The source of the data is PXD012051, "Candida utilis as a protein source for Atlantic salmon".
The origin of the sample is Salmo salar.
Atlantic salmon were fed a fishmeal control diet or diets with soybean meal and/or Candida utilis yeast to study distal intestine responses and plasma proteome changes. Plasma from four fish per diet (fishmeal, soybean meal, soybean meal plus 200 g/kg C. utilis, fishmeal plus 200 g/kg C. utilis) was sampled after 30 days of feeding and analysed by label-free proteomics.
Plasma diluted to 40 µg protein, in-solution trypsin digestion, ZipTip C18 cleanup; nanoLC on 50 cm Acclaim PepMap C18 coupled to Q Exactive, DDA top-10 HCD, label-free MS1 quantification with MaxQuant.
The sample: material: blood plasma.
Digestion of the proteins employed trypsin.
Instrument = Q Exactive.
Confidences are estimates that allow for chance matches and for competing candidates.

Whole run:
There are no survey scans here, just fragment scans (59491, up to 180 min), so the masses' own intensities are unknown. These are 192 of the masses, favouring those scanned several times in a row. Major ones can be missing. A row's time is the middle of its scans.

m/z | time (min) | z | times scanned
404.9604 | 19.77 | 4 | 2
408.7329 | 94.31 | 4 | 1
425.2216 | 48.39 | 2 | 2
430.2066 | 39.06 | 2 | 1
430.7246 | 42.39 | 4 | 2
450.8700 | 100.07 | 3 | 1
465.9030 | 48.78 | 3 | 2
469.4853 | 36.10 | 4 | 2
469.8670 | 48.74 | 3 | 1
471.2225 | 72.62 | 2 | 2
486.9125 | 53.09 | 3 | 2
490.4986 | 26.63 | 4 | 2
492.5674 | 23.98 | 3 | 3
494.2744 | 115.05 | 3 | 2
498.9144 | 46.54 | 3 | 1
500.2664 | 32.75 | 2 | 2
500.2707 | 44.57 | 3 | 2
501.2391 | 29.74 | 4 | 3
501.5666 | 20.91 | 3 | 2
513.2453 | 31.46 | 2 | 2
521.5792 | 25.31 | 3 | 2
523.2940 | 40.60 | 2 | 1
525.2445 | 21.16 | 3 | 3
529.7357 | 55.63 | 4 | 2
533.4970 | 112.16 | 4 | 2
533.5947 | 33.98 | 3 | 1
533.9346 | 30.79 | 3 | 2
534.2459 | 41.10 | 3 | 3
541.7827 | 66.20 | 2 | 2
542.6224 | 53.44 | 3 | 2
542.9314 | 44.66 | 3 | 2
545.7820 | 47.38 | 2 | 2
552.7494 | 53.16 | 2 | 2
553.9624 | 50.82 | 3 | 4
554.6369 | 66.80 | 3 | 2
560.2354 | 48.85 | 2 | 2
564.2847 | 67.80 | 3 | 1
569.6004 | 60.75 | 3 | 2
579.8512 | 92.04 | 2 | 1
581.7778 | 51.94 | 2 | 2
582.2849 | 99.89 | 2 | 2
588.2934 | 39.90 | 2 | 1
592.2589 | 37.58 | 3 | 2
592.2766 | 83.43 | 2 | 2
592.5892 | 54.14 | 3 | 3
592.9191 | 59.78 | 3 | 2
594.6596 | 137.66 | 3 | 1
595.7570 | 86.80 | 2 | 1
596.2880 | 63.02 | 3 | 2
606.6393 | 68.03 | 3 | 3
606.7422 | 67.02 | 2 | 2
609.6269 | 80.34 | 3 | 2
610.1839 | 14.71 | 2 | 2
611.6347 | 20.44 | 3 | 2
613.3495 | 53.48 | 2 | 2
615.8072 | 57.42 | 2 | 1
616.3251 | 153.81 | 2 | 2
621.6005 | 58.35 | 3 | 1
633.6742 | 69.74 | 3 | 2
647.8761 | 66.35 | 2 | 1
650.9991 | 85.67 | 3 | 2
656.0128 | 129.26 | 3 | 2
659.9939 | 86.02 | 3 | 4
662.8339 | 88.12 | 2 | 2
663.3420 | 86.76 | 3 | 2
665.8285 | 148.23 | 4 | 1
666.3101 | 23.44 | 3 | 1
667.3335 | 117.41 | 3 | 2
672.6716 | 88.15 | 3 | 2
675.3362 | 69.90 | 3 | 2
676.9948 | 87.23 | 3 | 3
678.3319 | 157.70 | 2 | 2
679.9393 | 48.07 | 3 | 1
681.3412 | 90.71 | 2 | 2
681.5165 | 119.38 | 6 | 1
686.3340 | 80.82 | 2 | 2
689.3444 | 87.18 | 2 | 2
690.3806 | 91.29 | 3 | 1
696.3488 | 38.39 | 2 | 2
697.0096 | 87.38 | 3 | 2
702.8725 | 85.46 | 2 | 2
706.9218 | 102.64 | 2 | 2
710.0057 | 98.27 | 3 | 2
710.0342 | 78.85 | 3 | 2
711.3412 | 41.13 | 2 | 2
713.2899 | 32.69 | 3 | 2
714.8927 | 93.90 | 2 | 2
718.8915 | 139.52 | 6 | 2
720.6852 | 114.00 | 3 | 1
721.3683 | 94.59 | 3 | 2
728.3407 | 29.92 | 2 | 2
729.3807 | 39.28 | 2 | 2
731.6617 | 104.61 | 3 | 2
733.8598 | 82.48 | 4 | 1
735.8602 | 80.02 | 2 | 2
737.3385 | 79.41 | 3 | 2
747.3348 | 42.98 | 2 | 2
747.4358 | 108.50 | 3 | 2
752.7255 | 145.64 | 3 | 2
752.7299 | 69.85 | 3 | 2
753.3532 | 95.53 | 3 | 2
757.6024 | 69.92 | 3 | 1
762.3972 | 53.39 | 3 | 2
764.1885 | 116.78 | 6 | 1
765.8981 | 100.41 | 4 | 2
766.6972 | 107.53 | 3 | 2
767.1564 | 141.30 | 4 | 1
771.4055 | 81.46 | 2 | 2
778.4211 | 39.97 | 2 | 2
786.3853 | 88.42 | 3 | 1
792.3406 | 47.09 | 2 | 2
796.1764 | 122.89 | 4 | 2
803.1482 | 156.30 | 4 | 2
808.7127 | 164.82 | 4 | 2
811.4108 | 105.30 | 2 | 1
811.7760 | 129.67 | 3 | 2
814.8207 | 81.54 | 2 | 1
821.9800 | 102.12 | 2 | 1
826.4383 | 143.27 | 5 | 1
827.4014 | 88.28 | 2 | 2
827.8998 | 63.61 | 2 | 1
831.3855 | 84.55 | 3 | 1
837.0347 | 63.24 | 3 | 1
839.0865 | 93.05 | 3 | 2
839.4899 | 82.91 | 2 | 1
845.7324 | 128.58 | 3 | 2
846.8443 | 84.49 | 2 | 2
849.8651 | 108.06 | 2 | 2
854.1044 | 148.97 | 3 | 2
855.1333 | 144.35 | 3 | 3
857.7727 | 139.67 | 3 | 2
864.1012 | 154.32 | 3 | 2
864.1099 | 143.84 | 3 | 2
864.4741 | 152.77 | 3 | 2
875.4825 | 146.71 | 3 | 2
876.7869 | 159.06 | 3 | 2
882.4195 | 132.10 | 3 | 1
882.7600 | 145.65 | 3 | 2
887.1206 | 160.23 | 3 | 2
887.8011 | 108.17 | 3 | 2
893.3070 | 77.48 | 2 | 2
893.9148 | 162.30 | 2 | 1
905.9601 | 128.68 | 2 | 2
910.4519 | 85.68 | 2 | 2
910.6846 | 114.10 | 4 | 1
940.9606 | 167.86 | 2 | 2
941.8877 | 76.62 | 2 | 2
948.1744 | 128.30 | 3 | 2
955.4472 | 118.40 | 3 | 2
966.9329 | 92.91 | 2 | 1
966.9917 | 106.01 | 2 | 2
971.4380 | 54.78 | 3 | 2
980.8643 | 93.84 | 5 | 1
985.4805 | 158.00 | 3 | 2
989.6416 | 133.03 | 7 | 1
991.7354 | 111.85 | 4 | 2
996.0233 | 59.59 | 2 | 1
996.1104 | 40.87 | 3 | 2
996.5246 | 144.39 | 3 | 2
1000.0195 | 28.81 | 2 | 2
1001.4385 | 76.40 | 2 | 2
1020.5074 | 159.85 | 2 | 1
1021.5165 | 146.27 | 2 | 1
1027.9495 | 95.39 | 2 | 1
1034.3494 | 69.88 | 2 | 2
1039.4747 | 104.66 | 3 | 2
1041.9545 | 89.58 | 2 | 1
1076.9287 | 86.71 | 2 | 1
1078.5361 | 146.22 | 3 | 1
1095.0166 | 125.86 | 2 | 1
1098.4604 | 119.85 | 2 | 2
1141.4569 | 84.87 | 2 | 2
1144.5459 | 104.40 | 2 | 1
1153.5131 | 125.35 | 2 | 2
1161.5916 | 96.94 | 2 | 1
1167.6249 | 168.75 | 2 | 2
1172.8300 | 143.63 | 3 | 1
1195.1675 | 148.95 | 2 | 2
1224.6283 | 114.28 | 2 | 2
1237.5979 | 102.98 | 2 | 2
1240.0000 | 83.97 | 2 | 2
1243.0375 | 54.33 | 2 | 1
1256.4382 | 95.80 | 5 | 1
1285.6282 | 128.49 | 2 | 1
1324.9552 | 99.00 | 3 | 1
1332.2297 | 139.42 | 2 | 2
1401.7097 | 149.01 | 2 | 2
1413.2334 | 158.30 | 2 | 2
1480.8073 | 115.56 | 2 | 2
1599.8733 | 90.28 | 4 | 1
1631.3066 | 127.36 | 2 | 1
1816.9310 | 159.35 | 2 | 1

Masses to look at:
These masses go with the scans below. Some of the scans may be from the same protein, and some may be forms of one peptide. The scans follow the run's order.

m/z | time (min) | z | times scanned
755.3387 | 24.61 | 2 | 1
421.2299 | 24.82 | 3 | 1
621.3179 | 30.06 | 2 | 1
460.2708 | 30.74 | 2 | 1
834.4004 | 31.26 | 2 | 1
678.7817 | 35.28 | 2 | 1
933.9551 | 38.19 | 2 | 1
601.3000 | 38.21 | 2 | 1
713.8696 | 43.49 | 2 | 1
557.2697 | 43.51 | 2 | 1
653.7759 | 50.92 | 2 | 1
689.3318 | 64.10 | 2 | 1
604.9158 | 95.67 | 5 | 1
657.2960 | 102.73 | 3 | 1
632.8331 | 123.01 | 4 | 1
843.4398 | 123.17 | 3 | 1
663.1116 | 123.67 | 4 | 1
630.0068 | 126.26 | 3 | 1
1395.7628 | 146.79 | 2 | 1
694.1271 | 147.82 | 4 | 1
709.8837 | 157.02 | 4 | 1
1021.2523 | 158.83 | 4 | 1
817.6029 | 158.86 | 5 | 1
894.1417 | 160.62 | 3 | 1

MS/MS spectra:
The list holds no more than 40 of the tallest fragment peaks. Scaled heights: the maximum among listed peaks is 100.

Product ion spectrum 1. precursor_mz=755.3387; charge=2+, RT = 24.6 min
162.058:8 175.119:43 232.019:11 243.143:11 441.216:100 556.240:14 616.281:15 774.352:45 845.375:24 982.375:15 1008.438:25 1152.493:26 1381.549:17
Best hit: KNDGSYAAFDHER
Probability correct: 0.99
Source protein: Complement C3 isoform X1 (LOC106564830, A0A1S3L7F1)
Fragment annotation: y1 175.119 | b2 243.143 | y3 441.216 | y4 556.240 | y6 774.352 | y7 845.375 | y8 1008.438 | y10 1152.493 | y12 1381.549

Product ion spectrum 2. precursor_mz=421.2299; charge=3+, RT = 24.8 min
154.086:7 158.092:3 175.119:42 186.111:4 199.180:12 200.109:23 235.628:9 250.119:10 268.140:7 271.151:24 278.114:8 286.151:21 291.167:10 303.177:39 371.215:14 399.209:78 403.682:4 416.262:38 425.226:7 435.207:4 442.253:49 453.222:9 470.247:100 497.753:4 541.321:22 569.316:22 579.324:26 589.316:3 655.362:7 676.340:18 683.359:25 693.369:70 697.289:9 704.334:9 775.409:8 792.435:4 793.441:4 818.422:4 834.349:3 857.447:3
Best hit: RNQAVNYIQR
Probability correct: 0.99
Source protein: Complement C3 isoform X1 (LOC106564830, A0A1S3L7F1)
Fragment annotation: y1-NH3 158.092 | y1 175.119 | b3++ 200.109 | b4++ 235.628 | int(NY-CO) 250.119 | b2 271.151 | int(NY) 278.114 | y2-NH3 286.151 | y2 303.177 | a3 371.215 | b3 399.209 | y3 416.262 | a4 442.253 | b4-NH3 453.222 | b4 470.247 | a5 541.321 | b5 569.316 | y4 579.324 | a6 655.362 | y5-NH3 676.340 | b6 683.359 | y5 693.369 | y6-NH3 775.409 | y6 792.435

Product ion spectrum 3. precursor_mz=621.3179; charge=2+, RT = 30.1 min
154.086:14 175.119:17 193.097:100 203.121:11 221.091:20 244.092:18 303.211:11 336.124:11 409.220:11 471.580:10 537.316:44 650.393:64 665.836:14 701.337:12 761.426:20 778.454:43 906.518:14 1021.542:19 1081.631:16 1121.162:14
Best hit: GYDQQLAYRK
Probability correct: 0.99
Source protein: Complement C3 isoform X1 (LOC106564830, A0A1S3L7F1)
Fragment annotation: a2 193.097 | b2 221.091 | int(DQ) 244.092 | y2 303.211 | b3 336.124 | y4 537.316 | y5 650.393 | y6-NH3 761.426 | y6 778.454 | y7 906.518 | y8 1021.542

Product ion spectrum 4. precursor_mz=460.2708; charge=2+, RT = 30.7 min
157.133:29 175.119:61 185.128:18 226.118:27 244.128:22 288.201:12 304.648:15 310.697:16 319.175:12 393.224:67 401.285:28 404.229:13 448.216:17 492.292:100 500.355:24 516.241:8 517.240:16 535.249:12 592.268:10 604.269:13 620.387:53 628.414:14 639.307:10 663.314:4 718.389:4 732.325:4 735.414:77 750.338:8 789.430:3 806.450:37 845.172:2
Best hit: LADKVAFR
Probability correct: 0.99
Source protein: Complement C3 isoform X1 (LOC106564830, A0A1S3L7F1)
Fragment annotation: a2 157.133 | y1 175.119 | b2 185.128 | int(DK) 244.128 | y5++ 310.697 | y3 393.224 | y4 492.292 | y5 620.387 | y6-NH3 718.389 | y6 735.414 | y7-NH3 789.430 | y7 806.450

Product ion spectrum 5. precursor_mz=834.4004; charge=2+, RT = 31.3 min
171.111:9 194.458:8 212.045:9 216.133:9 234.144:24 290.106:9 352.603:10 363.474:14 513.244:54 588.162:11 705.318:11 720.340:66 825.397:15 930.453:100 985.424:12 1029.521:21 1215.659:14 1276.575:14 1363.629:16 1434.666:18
Best hit: VELRETSDVC[Carbamidomethyl]SSASK
Probability correct: 0.90
Source protein: Complement C3 isoform X1 (LOC106564830, A0A1S3L7F1)
Fragment annotation: y2-H2O 216.133 | y2 234.144 | y13++ 720.340 | parent-H2O++ 825.397 | b8 930.453 | b9 1029.521 | b11 1276.575 | b12 1363.629 | b13 1434.666

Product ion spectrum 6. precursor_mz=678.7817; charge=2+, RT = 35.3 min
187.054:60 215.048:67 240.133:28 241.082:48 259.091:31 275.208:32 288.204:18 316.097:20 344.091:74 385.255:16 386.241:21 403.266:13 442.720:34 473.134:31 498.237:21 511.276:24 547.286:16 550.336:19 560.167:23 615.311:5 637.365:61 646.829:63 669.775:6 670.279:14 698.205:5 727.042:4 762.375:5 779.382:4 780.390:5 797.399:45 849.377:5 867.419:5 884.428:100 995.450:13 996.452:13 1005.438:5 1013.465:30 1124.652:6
Best hit: C[Pyro-carbamidomethyl]AEESC[Carbamidomethyl]SFQKK
Probability correct: 0.75
Source protein: Complement C3 isoform X1 (LOC106564830, A0A1S3L7F1), if the peptide is right
Fragment annotation: a2 187.054 | b2 215.048 | int(EE-H2O) 241.082 | int(EE) 259.091 | y2 275.208 | a3 316.097 | b3 344.091 | y3-H2O 385.255 | y3-NH3 386.241 | y3 403.266 | y7++ 442.720 | b4 473.134 | y8-H2O++ 498.237 | y4 550.336 | b5 560.167 | y5 637.365 | parent-H2O++ 669.775 | y6-H2O 779.382 | y6 797.399 | y7 884.428 | y8-NH3 996.452 | y8 1013.465

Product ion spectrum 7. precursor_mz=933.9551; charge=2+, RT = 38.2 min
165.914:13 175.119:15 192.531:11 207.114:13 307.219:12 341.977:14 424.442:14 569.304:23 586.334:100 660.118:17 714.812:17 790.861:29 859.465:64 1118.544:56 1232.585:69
Best hit: VGINNHNSGDSSVPSNLR
Probability correct: 0.90
Source protein: Vitamin K-dependent protein S (pros1, A0ABM3D9X1)
Fragment annotation: y1 175.119 | y5-NH3 569.304 | y5 586.334 | y15-NH3++ 790.861 | y8 859.465 | y11 1118.544 | y12 1232.585

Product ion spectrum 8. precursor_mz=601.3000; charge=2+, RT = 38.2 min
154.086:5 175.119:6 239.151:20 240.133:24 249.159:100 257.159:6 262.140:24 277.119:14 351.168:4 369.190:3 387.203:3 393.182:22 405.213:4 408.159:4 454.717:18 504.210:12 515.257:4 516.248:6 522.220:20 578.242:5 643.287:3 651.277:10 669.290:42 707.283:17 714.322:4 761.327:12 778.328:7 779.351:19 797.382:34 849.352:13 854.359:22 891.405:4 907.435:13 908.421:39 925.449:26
Best hit: YIQKFEMDK
Probability correct: 0.99
Source protein: Complement C3 isoform X1 (LOC106564830, A0A1S3L7F1)
Fragment annotation: a2 249.159 | int(QK) 257.159 | y2 262.140 | int(FE) 277.119 | b3-H2O 387.203 | y3 393.182 | b3 405.213 | int(FEM) 408.159 | y7-NH3++ 454.717 | y4-H2O 504.210 | y4 522.220 | y5-H2O 651.277 | y5 669.290 | y6 797.382 | y7-H2O 907.435 | y7-NH3 908.421 | y7 925.449

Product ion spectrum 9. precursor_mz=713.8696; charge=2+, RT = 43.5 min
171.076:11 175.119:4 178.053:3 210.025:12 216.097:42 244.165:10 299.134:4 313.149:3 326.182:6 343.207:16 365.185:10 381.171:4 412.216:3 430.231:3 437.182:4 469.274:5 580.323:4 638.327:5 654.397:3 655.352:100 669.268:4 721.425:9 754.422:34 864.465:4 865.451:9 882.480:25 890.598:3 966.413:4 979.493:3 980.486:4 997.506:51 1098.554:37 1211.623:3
Best hit: SGALTN[Deamidated]QVPNTPAR
Probability correct: 0.99
Source protein: Complement C3 isoform X1 (LOC106564830, A0A1S3L7F1)
Fragment annotation: y1 175.119 | b3 216.097 | int(PNT) 313.149 | y3-NH3 326.182 | y3 343.207 | b5-H2O 412.216 | b5 430.231 | y6-NH3 638.327 | y6 655.352 | y7 754.422 | y8-H2O 864.465 | y8-NH3 865.451 | y8 882.480 | y9-H2O 979.493 | y9-NH3 980.486 | y9 997.506 | y10 1098.554

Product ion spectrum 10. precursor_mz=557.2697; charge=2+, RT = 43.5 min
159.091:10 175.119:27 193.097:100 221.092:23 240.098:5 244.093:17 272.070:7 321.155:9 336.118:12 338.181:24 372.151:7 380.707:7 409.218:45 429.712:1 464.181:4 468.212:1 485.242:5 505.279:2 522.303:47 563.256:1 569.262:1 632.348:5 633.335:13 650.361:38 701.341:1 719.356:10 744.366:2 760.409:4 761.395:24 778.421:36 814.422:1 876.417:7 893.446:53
Compared with scan 3, this peptide measures about 128.10 Da lighter. The peaks in common include that scan's b2 and b3. Shifted by that mass: that scan's y2 to 175.119 (y1 here), y4 to 409.218 (y3 here), y5 to 522.303 (y4 here), y6 to 650.361 (y5 here), y7 to 778.421 (y6 here).
Best hit: GYDQQLAYR
Probability correct: 0.99
Source protein: Complement C3 isoform X1 (LOC106564830, A0A1S3L7F1)
Fragment annotation: y1 175.119 | a2 193.097 | b2 221.092 | int(DQ) 244.093 | y2-NH3 321.155 | b3 336.118 | y2 338.181 | int(DQQ) 372.151 | y3 409.218 | b4 464.181 | y4-NH3 505.279 | y4 522.303 | y5-NH3 633.335 | y5 650.361 | y6-NH3 761.395 | y6 778.421 | y7-NH3 876.417 | y7 893.446

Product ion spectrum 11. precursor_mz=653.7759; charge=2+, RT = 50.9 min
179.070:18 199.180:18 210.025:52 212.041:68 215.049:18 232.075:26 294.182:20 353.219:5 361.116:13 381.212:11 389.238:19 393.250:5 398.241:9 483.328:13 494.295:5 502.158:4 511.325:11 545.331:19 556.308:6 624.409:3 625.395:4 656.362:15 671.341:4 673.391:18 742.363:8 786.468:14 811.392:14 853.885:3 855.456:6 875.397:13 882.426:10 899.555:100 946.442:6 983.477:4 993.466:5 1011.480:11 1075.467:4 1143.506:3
Best hit: AC[Carbamidomethyl]EAGM[Oxidation]DYVFK
Probability correct: 0.99
Source protein: Complement C3 isoform X1 (LOC106564830, A0A1S3L7F1)
Fragment annotation: b2 232.075 | y2 294.182 | b3 361.116 | y3 393.250 | y4 556.308 | y5 671.341 | y7 875.397 | y8 946.442 | y9-CH4SO 1011.480 | y9 1075.467

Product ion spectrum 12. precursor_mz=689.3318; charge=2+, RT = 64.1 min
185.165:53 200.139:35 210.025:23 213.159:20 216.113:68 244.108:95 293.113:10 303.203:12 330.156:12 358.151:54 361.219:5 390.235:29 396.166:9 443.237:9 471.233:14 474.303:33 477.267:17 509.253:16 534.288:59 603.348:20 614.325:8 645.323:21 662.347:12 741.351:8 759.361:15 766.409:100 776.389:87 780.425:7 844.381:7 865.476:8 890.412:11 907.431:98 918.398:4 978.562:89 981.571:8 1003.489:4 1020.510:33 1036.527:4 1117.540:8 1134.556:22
Best hit: GWNLMNQGSSGVK
Probability correct: 0.99
Source protein: Vitamin K-dependent protein S (pros1, A0ABM3D9X1)
Fragment annotation: a2 216.113 | b2 244.108 | y3 303.203 | a3 330.156 | b3 358.151 | y4 390.235 | a4 443.237 | b4 471.233 | y5 477.267 | y6 534.288 | y7-NH3 645.323 | y7 662.347 | y8-NH3 759.361 | y8 776.389 | b7 844.381 | y9-NH3 890.412 | y9 907.431 | y10-NH3 1003.489 | y10 1020.510 | y11-NH3 1117.540 | y11 1134.556

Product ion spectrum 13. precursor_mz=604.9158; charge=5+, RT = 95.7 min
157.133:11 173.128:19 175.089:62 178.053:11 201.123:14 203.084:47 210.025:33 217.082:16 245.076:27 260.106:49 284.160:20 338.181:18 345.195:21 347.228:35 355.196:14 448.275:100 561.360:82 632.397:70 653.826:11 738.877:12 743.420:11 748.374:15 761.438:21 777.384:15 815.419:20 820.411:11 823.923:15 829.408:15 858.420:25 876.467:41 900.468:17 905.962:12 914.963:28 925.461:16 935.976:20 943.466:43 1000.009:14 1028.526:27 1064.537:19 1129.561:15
Best hit: no confident match

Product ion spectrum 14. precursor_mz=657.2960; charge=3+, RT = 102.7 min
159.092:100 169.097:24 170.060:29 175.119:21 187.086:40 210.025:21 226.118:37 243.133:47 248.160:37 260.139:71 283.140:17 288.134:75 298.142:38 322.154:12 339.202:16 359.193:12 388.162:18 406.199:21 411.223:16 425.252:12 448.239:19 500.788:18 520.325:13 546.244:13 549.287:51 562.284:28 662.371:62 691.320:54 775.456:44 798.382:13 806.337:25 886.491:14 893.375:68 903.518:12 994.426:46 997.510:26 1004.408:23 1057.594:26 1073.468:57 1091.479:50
Best hit: TWIEYWPTSDEC[Carbamidomethyl]NIR
Probability correct: 0.99
Source protein: Complement C3 isoform X1 (LOC106564830, A0A1S3L7F1)
Fragment annotation: W immonium 159.092 | y1 175.119 | int(IE) 243.133 | a2 260.139 | b2 288.134 | int(C[Carbamidomethyl]NI) 388.162 | int(IEY) 406.199 | y9++ 546.244 | y4 562.284 | y5 691.320 | y6 806.337 | y7 893.375 | y8 994.426 | y9-H2O 1073.468 | y9 1091.479
Probable co-eluting peptide: AAINMPAELGPQIITAETK (3+, m/z 656.69): y2 248.160 | y4 448.239 | y5 549.287 | y6 662.371 | y7 775.456 | b8 798.382 | y8 903.518 | y10 1057.594

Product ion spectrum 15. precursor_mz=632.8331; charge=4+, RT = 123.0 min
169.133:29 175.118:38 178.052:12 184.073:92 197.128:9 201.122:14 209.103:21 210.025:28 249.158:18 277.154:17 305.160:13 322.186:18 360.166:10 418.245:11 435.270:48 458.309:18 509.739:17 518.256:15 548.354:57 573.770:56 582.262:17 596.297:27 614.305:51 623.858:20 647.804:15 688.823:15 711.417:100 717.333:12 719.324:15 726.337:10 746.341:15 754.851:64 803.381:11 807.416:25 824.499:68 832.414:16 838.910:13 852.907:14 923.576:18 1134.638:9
Best hit: HAEMLHLGEQFTGGPVIYLLFR
Probability correct: 0.99
Source protein: Vitamin K-dependent protein S (pros1, A0ABM3D9X1)
Fragment annotation: int(PV-CO) 169.133 | y1 175.118 | int(PV) 197.128 | b2 209.103 | int(IY-CO) 249.158 | int(IY) 277.154 | y2-NH3 305.160 | y2 322.186 | b6++ 360.166 | y3-NH3 418.245 | y3 435.270 | b9++ 509.739 | y4 548.354 | b10++ 573.770 | b5 582.262 | b12-H2O++ 688.823 | y5 711.417 | b13-H2O++ 717.333 | b6 719.324 | b13++ 726.337 | b14-NH3++ 746.341 | b14++ 754.851 | b15++ 803.381 | y6 824.499 | b7 832.414 | b16++ 852.907 | y7 923.576

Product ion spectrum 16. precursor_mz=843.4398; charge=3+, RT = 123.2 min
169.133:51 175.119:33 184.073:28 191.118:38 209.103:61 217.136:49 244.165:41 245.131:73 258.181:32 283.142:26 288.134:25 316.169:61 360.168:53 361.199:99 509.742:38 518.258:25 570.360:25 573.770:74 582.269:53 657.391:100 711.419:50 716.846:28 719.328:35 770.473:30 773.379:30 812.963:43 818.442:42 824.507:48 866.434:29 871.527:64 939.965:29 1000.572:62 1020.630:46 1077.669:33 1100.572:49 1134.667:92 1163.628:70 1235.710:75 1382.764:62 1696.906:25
Same neutral mass as scan 15, at another charge and at about the same time. Recurring here: scan 15's b5, b6, b6++, b9++, b10++, y1, y5 and y6.
Best hit: HAEMLHLGEQFTGGPVIYLLFR
Probability correct: 0.99
Source protein: Vitamin K-dependent protein S (pros1, A0ABM3D9X1)
Fragment annotation: y1 175.119 | b2 209.103 | b6++ 360.168 | b9++ 509.742 | b10++ 573.770 | b5 582.269 | y5 711.419 | b6 719.328 | y6 824.507 | y8 1020.630 | y10 1134.667 | y11 1235.710 | y15 1696.906

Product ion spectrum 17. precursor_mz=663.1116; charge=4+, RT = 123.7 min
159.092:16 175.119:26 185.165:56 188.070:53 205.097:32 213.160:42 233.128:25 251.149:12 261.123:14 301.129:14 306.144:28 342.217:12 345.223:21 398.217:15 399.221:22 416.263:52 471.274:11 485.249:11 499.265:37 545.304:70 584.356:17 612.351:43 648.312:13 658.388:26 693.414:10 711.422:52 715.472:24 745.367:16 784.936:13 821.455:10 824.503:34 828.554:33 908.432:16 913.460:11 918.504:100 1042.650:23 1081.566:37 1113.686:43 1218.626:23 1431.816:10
Best hit: LTFHIVLPYSFLHYPYIEAAVR
Probability correct: 0.99
Source protein: Selenoprotein Pb (selenop2, A0A1S3LYL7)
Fragment annotation: y1 175.119 | int(IV-CO) 185.165 | int(IV) 213.160 | int(PY-CO) 233.128 | int(HI) 251.149 | int(PY) 261.123 | int(HY) 301.129 | y3 345.223 | int(FHI) 398.217 | y4 416.263 | a4 471.274 | int(SFLH) 485.249 | b4 499.265 | y5 545.304 | a5 584.356 | b5 612.351 | y6 658.388 | b6-H2O 693.414 | b6 711.422 | int(PYSFLH) 745.367 | b13++ 784.936 | y7 821.455 | b7 824.503 | y15++ 913.460 | y8 918.504 | y9 1081.566 | y10 1218.626 | b12 1431.816

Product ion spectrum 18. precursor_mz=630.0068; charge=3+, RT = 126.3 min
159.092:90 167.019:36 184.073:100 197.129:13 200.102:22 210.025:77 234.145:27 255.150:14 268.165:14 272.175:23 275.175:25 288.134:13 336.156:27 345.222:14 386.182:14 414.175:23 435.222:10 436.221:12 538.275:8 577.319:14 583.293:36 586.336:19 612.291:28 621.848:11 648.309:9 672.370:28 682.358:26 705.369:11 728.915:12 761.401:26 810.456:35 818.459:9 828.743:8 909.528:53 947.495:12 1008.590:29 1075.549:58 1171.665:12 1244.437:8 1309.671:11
Best hit: SGTWLTAYVVKVFAMSK
Probability correct: 0.99
Source protein: Complement C3 isoform X1 (LOC106564830, A0A1S3L7F1)
Fragment annotation: W immonium 159.092 | y2 234.145 | int(TW) 288.134 | int(TAY) 336.156 | b4-H2O 414.175 | int(TAYV) 435.222 | y4 436.221 | y10-H2O++ 577.319 | y5 583.293 | y10++ 586.336 | y11++ 621.848 | y12++ 672.370 | y6 682.358 | y13++ 728.915 | y7 810.456 | y8 909.528 | y9 1008.590 | y10 1171.665

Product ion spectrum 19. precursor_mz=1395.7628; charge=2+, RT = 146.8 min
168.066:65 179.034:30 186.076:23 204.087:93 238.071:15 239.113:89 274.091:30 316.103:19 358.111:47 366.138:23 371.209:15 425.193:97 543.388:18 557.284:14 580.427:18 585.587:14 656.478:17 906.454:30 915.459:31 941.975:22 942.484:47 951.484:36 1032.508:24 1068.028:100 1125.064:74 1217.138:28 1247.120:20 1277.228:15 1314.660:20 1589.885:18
Best hit: THWPVSENHLLTLEATAYALLALVK
Probability correct: 0.90
Source protein: Complement C3 isoform X1 (LOC106564830, A0A1S3L7F1)
Fragment annotation: b2 239.113 | b3 425.193 | y5 543.388 | y6 656.478 | b16-H2O++ 906.454 | b16++ 915.459 | b17-H2O++ 941.975 | b17-H2O++ M+1 942.484 | b18++ 1032.508 | b19++ 1068.028 | b11 1314.660

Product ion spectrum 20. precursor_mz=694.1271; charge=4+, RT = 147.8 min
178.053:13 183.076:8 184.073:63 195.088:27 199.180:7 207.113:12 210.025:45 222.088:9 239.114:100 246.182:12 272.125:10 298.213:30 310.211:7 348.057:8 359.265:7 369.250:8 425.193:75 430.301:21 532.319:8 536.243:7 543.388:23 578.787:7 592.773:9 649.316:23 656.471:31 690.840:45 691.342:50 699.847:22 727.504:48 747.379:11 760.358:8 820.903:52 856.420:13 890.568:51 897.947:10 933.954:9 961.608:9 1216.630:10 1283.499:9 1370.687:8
Against scan 19, this peptide measures about 17.03 Da lighter. The peaks in common include that scan's b2, b3, y5 and y6.
Best hit: THWPVSEN[Ammonia-loss]HLLTLEATAYALLALVK
Probability correct: 0.65
Source protein: Complement C3 isoform X1 (LOC106564830, A0A1S3L7F1), if the peptide is right
Fragment annotation: b2 239.114 | y2 246.182 | int(ALL) 298.213 | y3 359.265 | int(ALLA) 369.250 | b3 425.193 | y4 430.301 | b9++ 536.243 | y5 543.388 | b10++ 592.773 | b11++ 649.316 | y6 656.471 | b12-H2O++ 690.840 | b12-NH3++ 691.342 | b12++ 699.847 | y7 727.504 | b13-H2O++ 747.379 | b14++ 820.903 | b15++ 856.420 | y8 890.568 | b16-H2O++ 897.947 | b17-NH3++ 933.954 | y9 961.608

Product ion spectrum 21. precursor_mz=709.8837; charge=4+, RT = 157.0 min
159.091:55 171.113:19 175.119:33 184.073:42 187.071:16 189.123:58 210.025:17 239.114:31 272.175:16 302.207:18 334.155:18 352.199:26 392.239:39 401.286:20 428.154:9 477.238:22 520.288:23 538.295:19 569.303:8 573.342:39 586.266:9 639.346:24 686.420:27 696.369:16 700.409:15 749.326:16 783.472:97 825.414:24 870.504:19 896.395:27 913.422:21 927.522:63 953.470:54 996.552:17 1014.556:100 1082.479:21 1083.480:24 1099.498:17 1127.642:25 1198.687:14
Best hit: THISVTGEQLASTIEAAISGSPLGDLLR
Probability correct: 0.99
Source protein: Complement C3 isoform X1 (LOC106564830, A0A1S3L7F1)
Fragment annotation: int(LG) 171.113 | y1 175.119 | int(GE) 187.071 | b2 239.114 | b3 352.199 | y7++ 392.239 | y3 401.286 | b9++ 477.238 | b5-H2O 520.288 | b5 538.295 | b11++ 569.303 | y5 573.342 | b6 639.346 | y6 686.420 | b7 696.369 | y7 783.472 | b8 825.414 | y8 870.504 | y9 927.522 | b9 953.470 | y10-H2O 996.552 | y10 1014.556 | y11 1127.642 | y12 1198.687

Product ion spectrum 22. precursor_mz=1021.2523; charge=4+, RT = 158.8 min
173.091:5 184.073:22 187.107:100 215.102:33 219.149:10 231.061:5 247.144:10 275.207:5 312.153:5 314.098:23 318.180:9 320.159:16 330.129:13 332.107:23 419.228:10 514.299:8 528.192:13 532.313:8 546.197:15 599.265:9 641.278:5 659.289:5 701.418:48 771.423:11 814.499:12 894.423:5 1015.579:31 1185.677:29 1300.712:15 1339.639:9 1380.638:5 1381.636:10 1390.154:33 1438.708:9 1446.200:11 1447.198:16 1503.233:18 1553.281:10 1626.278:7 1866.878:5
Best hit: DVDDTLTAFVLITMQEAHTIC[Carbamidomethyl]ENYDGISNLPESIKK via the M+1 peak
Probability correct: 0.55
Alternatives: DVDDTLTAFVLITMQ[Deamidated]EAHTIC[Carbamidomethyl]ENYDGISNLPESIKK [0.20]; DVDDTLTAFVLITMQEAHTIC[Carbamidomethyl]EN[Deamidated]YDGISNLPESIKK [0.10]
Source protein: Complement C3 isoform X1 (LOC106564830, A0A1S3L7F1)
Fragment annotation, assuming the first: int(TA) 173.091 | a2 187.107 | b2 215.102 | int(FV-CO) 219.149 | int(DD) 231.061 | int(FV) 247.144 | y2 275.207 | int(DDT-H2O) 314.098 | int(AFV) 318.180 | int(TAF) 320.159 | b3 330.129 | int(DDT) 332.107 | int(TAFV) 419.228 | b5-H2O 528.192 | b5 546.197 | b6-H2O 641.278 | b6 659.289 | y6 701.418 | y7 814.499 | y9 1015.579 | y11 1185.677 | y12 1300.712 | y24-H2O++ 1380.638 | y25++ 1446.200 | y16 1866.878

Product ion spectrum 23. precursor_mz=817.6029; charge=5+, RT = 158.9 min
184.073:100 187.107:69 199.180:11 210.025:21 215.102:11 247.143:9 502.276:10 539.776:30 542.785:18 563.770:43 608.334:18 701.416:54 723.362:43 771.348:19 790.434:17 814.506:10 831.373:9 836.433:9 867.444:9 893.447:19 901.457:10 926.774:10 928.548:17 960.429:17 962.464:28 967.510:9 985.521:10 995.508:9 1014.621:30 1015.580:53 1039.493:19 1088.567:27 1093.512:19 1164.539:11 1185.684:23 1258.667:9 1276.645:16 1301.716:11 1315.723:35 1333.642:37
Best hit: DVDDTLTAFVLITMQEAHTIC[Carbamidomethyl]ENYDGISNLPESIKK via the M+3 peak
Probability correct: 0.55
Source protein: Complement C3 isoform X1 (LOC106564830, A0A1S3L7F1), if the peptide is right
Fragment annotation: a2 187.107 | b2 215.102 | y6 701.416 | y7 814.506 | b8 831.373 | y24+++ 926.774 | y8 928.548 | b9-H2O 960.429 | y9 1015.580 | y11 1185.684

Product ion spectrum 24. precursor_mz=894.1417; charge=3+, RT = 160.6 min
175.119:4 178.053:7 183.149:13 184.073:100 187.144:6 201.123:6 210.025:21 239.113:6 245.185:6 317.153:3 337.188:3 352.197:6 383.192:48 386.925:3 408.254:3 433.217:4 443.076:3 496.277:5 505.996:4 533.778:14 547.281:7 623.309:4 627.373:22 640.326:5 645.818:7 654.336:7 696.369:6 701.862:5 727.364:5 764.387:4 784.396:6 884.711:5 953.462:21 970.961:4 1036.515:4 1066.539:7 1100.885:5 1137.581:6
Against scan 21, the neutral mass is about 156.10 Da lighter. Recurring here: that scan's b2, b3, b7 and b9. Shifted by that mass: scan 21's y3 to 245.185 (y2 here), y7 to 627.373 (y6 here).
Best hit: THISVTGEQLASTIEAAISGSPLGDLL
Probability correct: 0.90
Source protein: Complement C3 isoform X1 (LOC106564830, A0A1S3L7F1)
Fragment annotation: b2 239.113 | y2 245.185 | b3 352.197 | int(PLGD) 383.192 | int(PLGDL) 496.277 | b10++ 533.778 | y6 627.373 | b13-H2O++ 654.336 | b7 696.369 | b15++ 784.396 | b9 953.462 | b10 1066.539 | b11 1137.581

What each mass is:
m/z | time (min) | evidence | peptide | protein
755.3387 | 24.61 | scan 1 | KNDGSYAAFDHER | Complement C3 isoform X1 (A0A1S3L7F1)
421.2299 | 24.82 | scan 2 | RNQAVNYIQR | Complement C3 isoform X1 (A0A1S3L7F1)
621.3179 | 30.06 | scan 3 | GYDQQLAYRK | Complement C3 isoform X1 (A0A1S3L7F1)
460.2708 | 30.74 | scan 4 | LADKVAFR | Complement C3 isoform X1 (A0A1S3L7F1)
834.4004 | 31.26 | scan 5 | VELRETSDVC[Carbamidomethyl]SSASK | Complement C3 isoform X1 (A0A1S3L7F1)
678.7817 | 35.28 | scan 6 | C[Pyro-carbamidomethyl]AEESC[Carbamidomethyl]SFQKK (uncertain) | Complement C3 isoform X1 (A0A1S3L7F1), if the peptide is right
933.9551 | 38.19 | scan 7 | VGINNHNSGDSSVPSNLR | pros1
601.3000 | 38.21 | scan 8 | YIQKFEMDK | Complement C3 isoform X1 (A0A1S3L7F1)
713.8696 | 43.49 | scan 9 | SGALTN[Deamidated]QVPNTPAR | Complement C3 isoform X1 (A0A1S3L7F1)
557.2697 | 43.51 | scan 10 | GYDQQLAYR | Complement C3 isoform X1 (A0A1S3L7F1)
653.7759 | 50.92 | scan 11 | AC[Carbamidomethyl]EAGM[Oxidation]DYVFK | Complement C3 isoform X1 (A0A1S3L7F1)
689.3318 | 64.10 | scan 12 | GWNLMNQGSSGVK | pros1
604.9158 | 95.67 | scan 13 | unknown | -
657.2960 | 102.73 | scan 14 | TWIEYWPTSDEC[Carbamidomethyl]NIR | Complement C3 isoform X1 (A0A1S3L7F1)
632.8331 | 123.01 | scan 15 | HAEMLHLGEQFTGGPVIYLLFR | pros1
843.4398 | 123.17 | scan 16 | HAEMLHLGEQFTGGPVIYLLFR | pros1
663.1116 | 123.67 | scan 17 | LTFHIVLPYSFLHYPYIEAAVR | selenop2
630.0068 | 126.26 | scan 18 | SGTWLTAYVVKVFAMSK | Complement C3 isoform X1 (A0A1S3L7F1)
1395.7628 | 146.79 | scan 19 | THWPVSENHLLTLEATAYALLALVK | Complement C3 isoform X1 (A0A1S3L7F1)
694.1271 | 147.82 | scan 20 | THWPVSEN[Ammonia-loss]HLLTLEATAYALLALVK (uncertain) | Complement C3 isoform X1 (A0A1S3L7F1), if the peptide is right
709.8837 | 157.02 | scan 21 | THISVTGEQLASTIEAAISGSPLGDLLR | Complement C3 isoform X1 (A0A1S3L7F1)
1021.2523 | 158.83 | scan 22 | DVDDTLTAFVLITMQEAHTIC[Carbamidomethyl]ENYDGISNLPESIKK via the M+1 peak (modification uncertain) | Complement C3 isoform X1 (A0A1S3L7F1)
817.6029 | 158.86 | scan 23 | DVDDTLTAFVLITMQEAHTIC[Carbamidomethyl]ENYDGISNLPESIKK via the M+3 peak (uncertain) | Complement C3 isoform X1 (A0A1S3L7F1), if the peptide is right
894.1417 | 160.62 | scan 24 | THISVTGEQLASTIEAAISGSPLGDLL | Complement C3 isoform X1 (A0A1S3L7F1)

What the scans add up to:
- Scans 1, 2, 3, 4, 5, 8, 9, 10, 11, 14, 18, 19, 21, 22 and 24: 15 peptides of Complement C3 isoform X1 (LOC106564830, A0A1S3L7F1). These scans cover residues 856-870, 954-995, 1032-1080, 1127-1162, 1207-1231, 1416-1424, 1443-1450, 1524-1534 and 1614-1628 of its 1652 residues. Scans 6, 20 and 23 may belong here too.
- Scans 7, 12, 15 and 16: 3 peptides of Vitamin K-dependent protein S (pros1, A0ABM3D9X1). These scans cover residues 95-112, 298-319 and 453-465 of its 685 residues.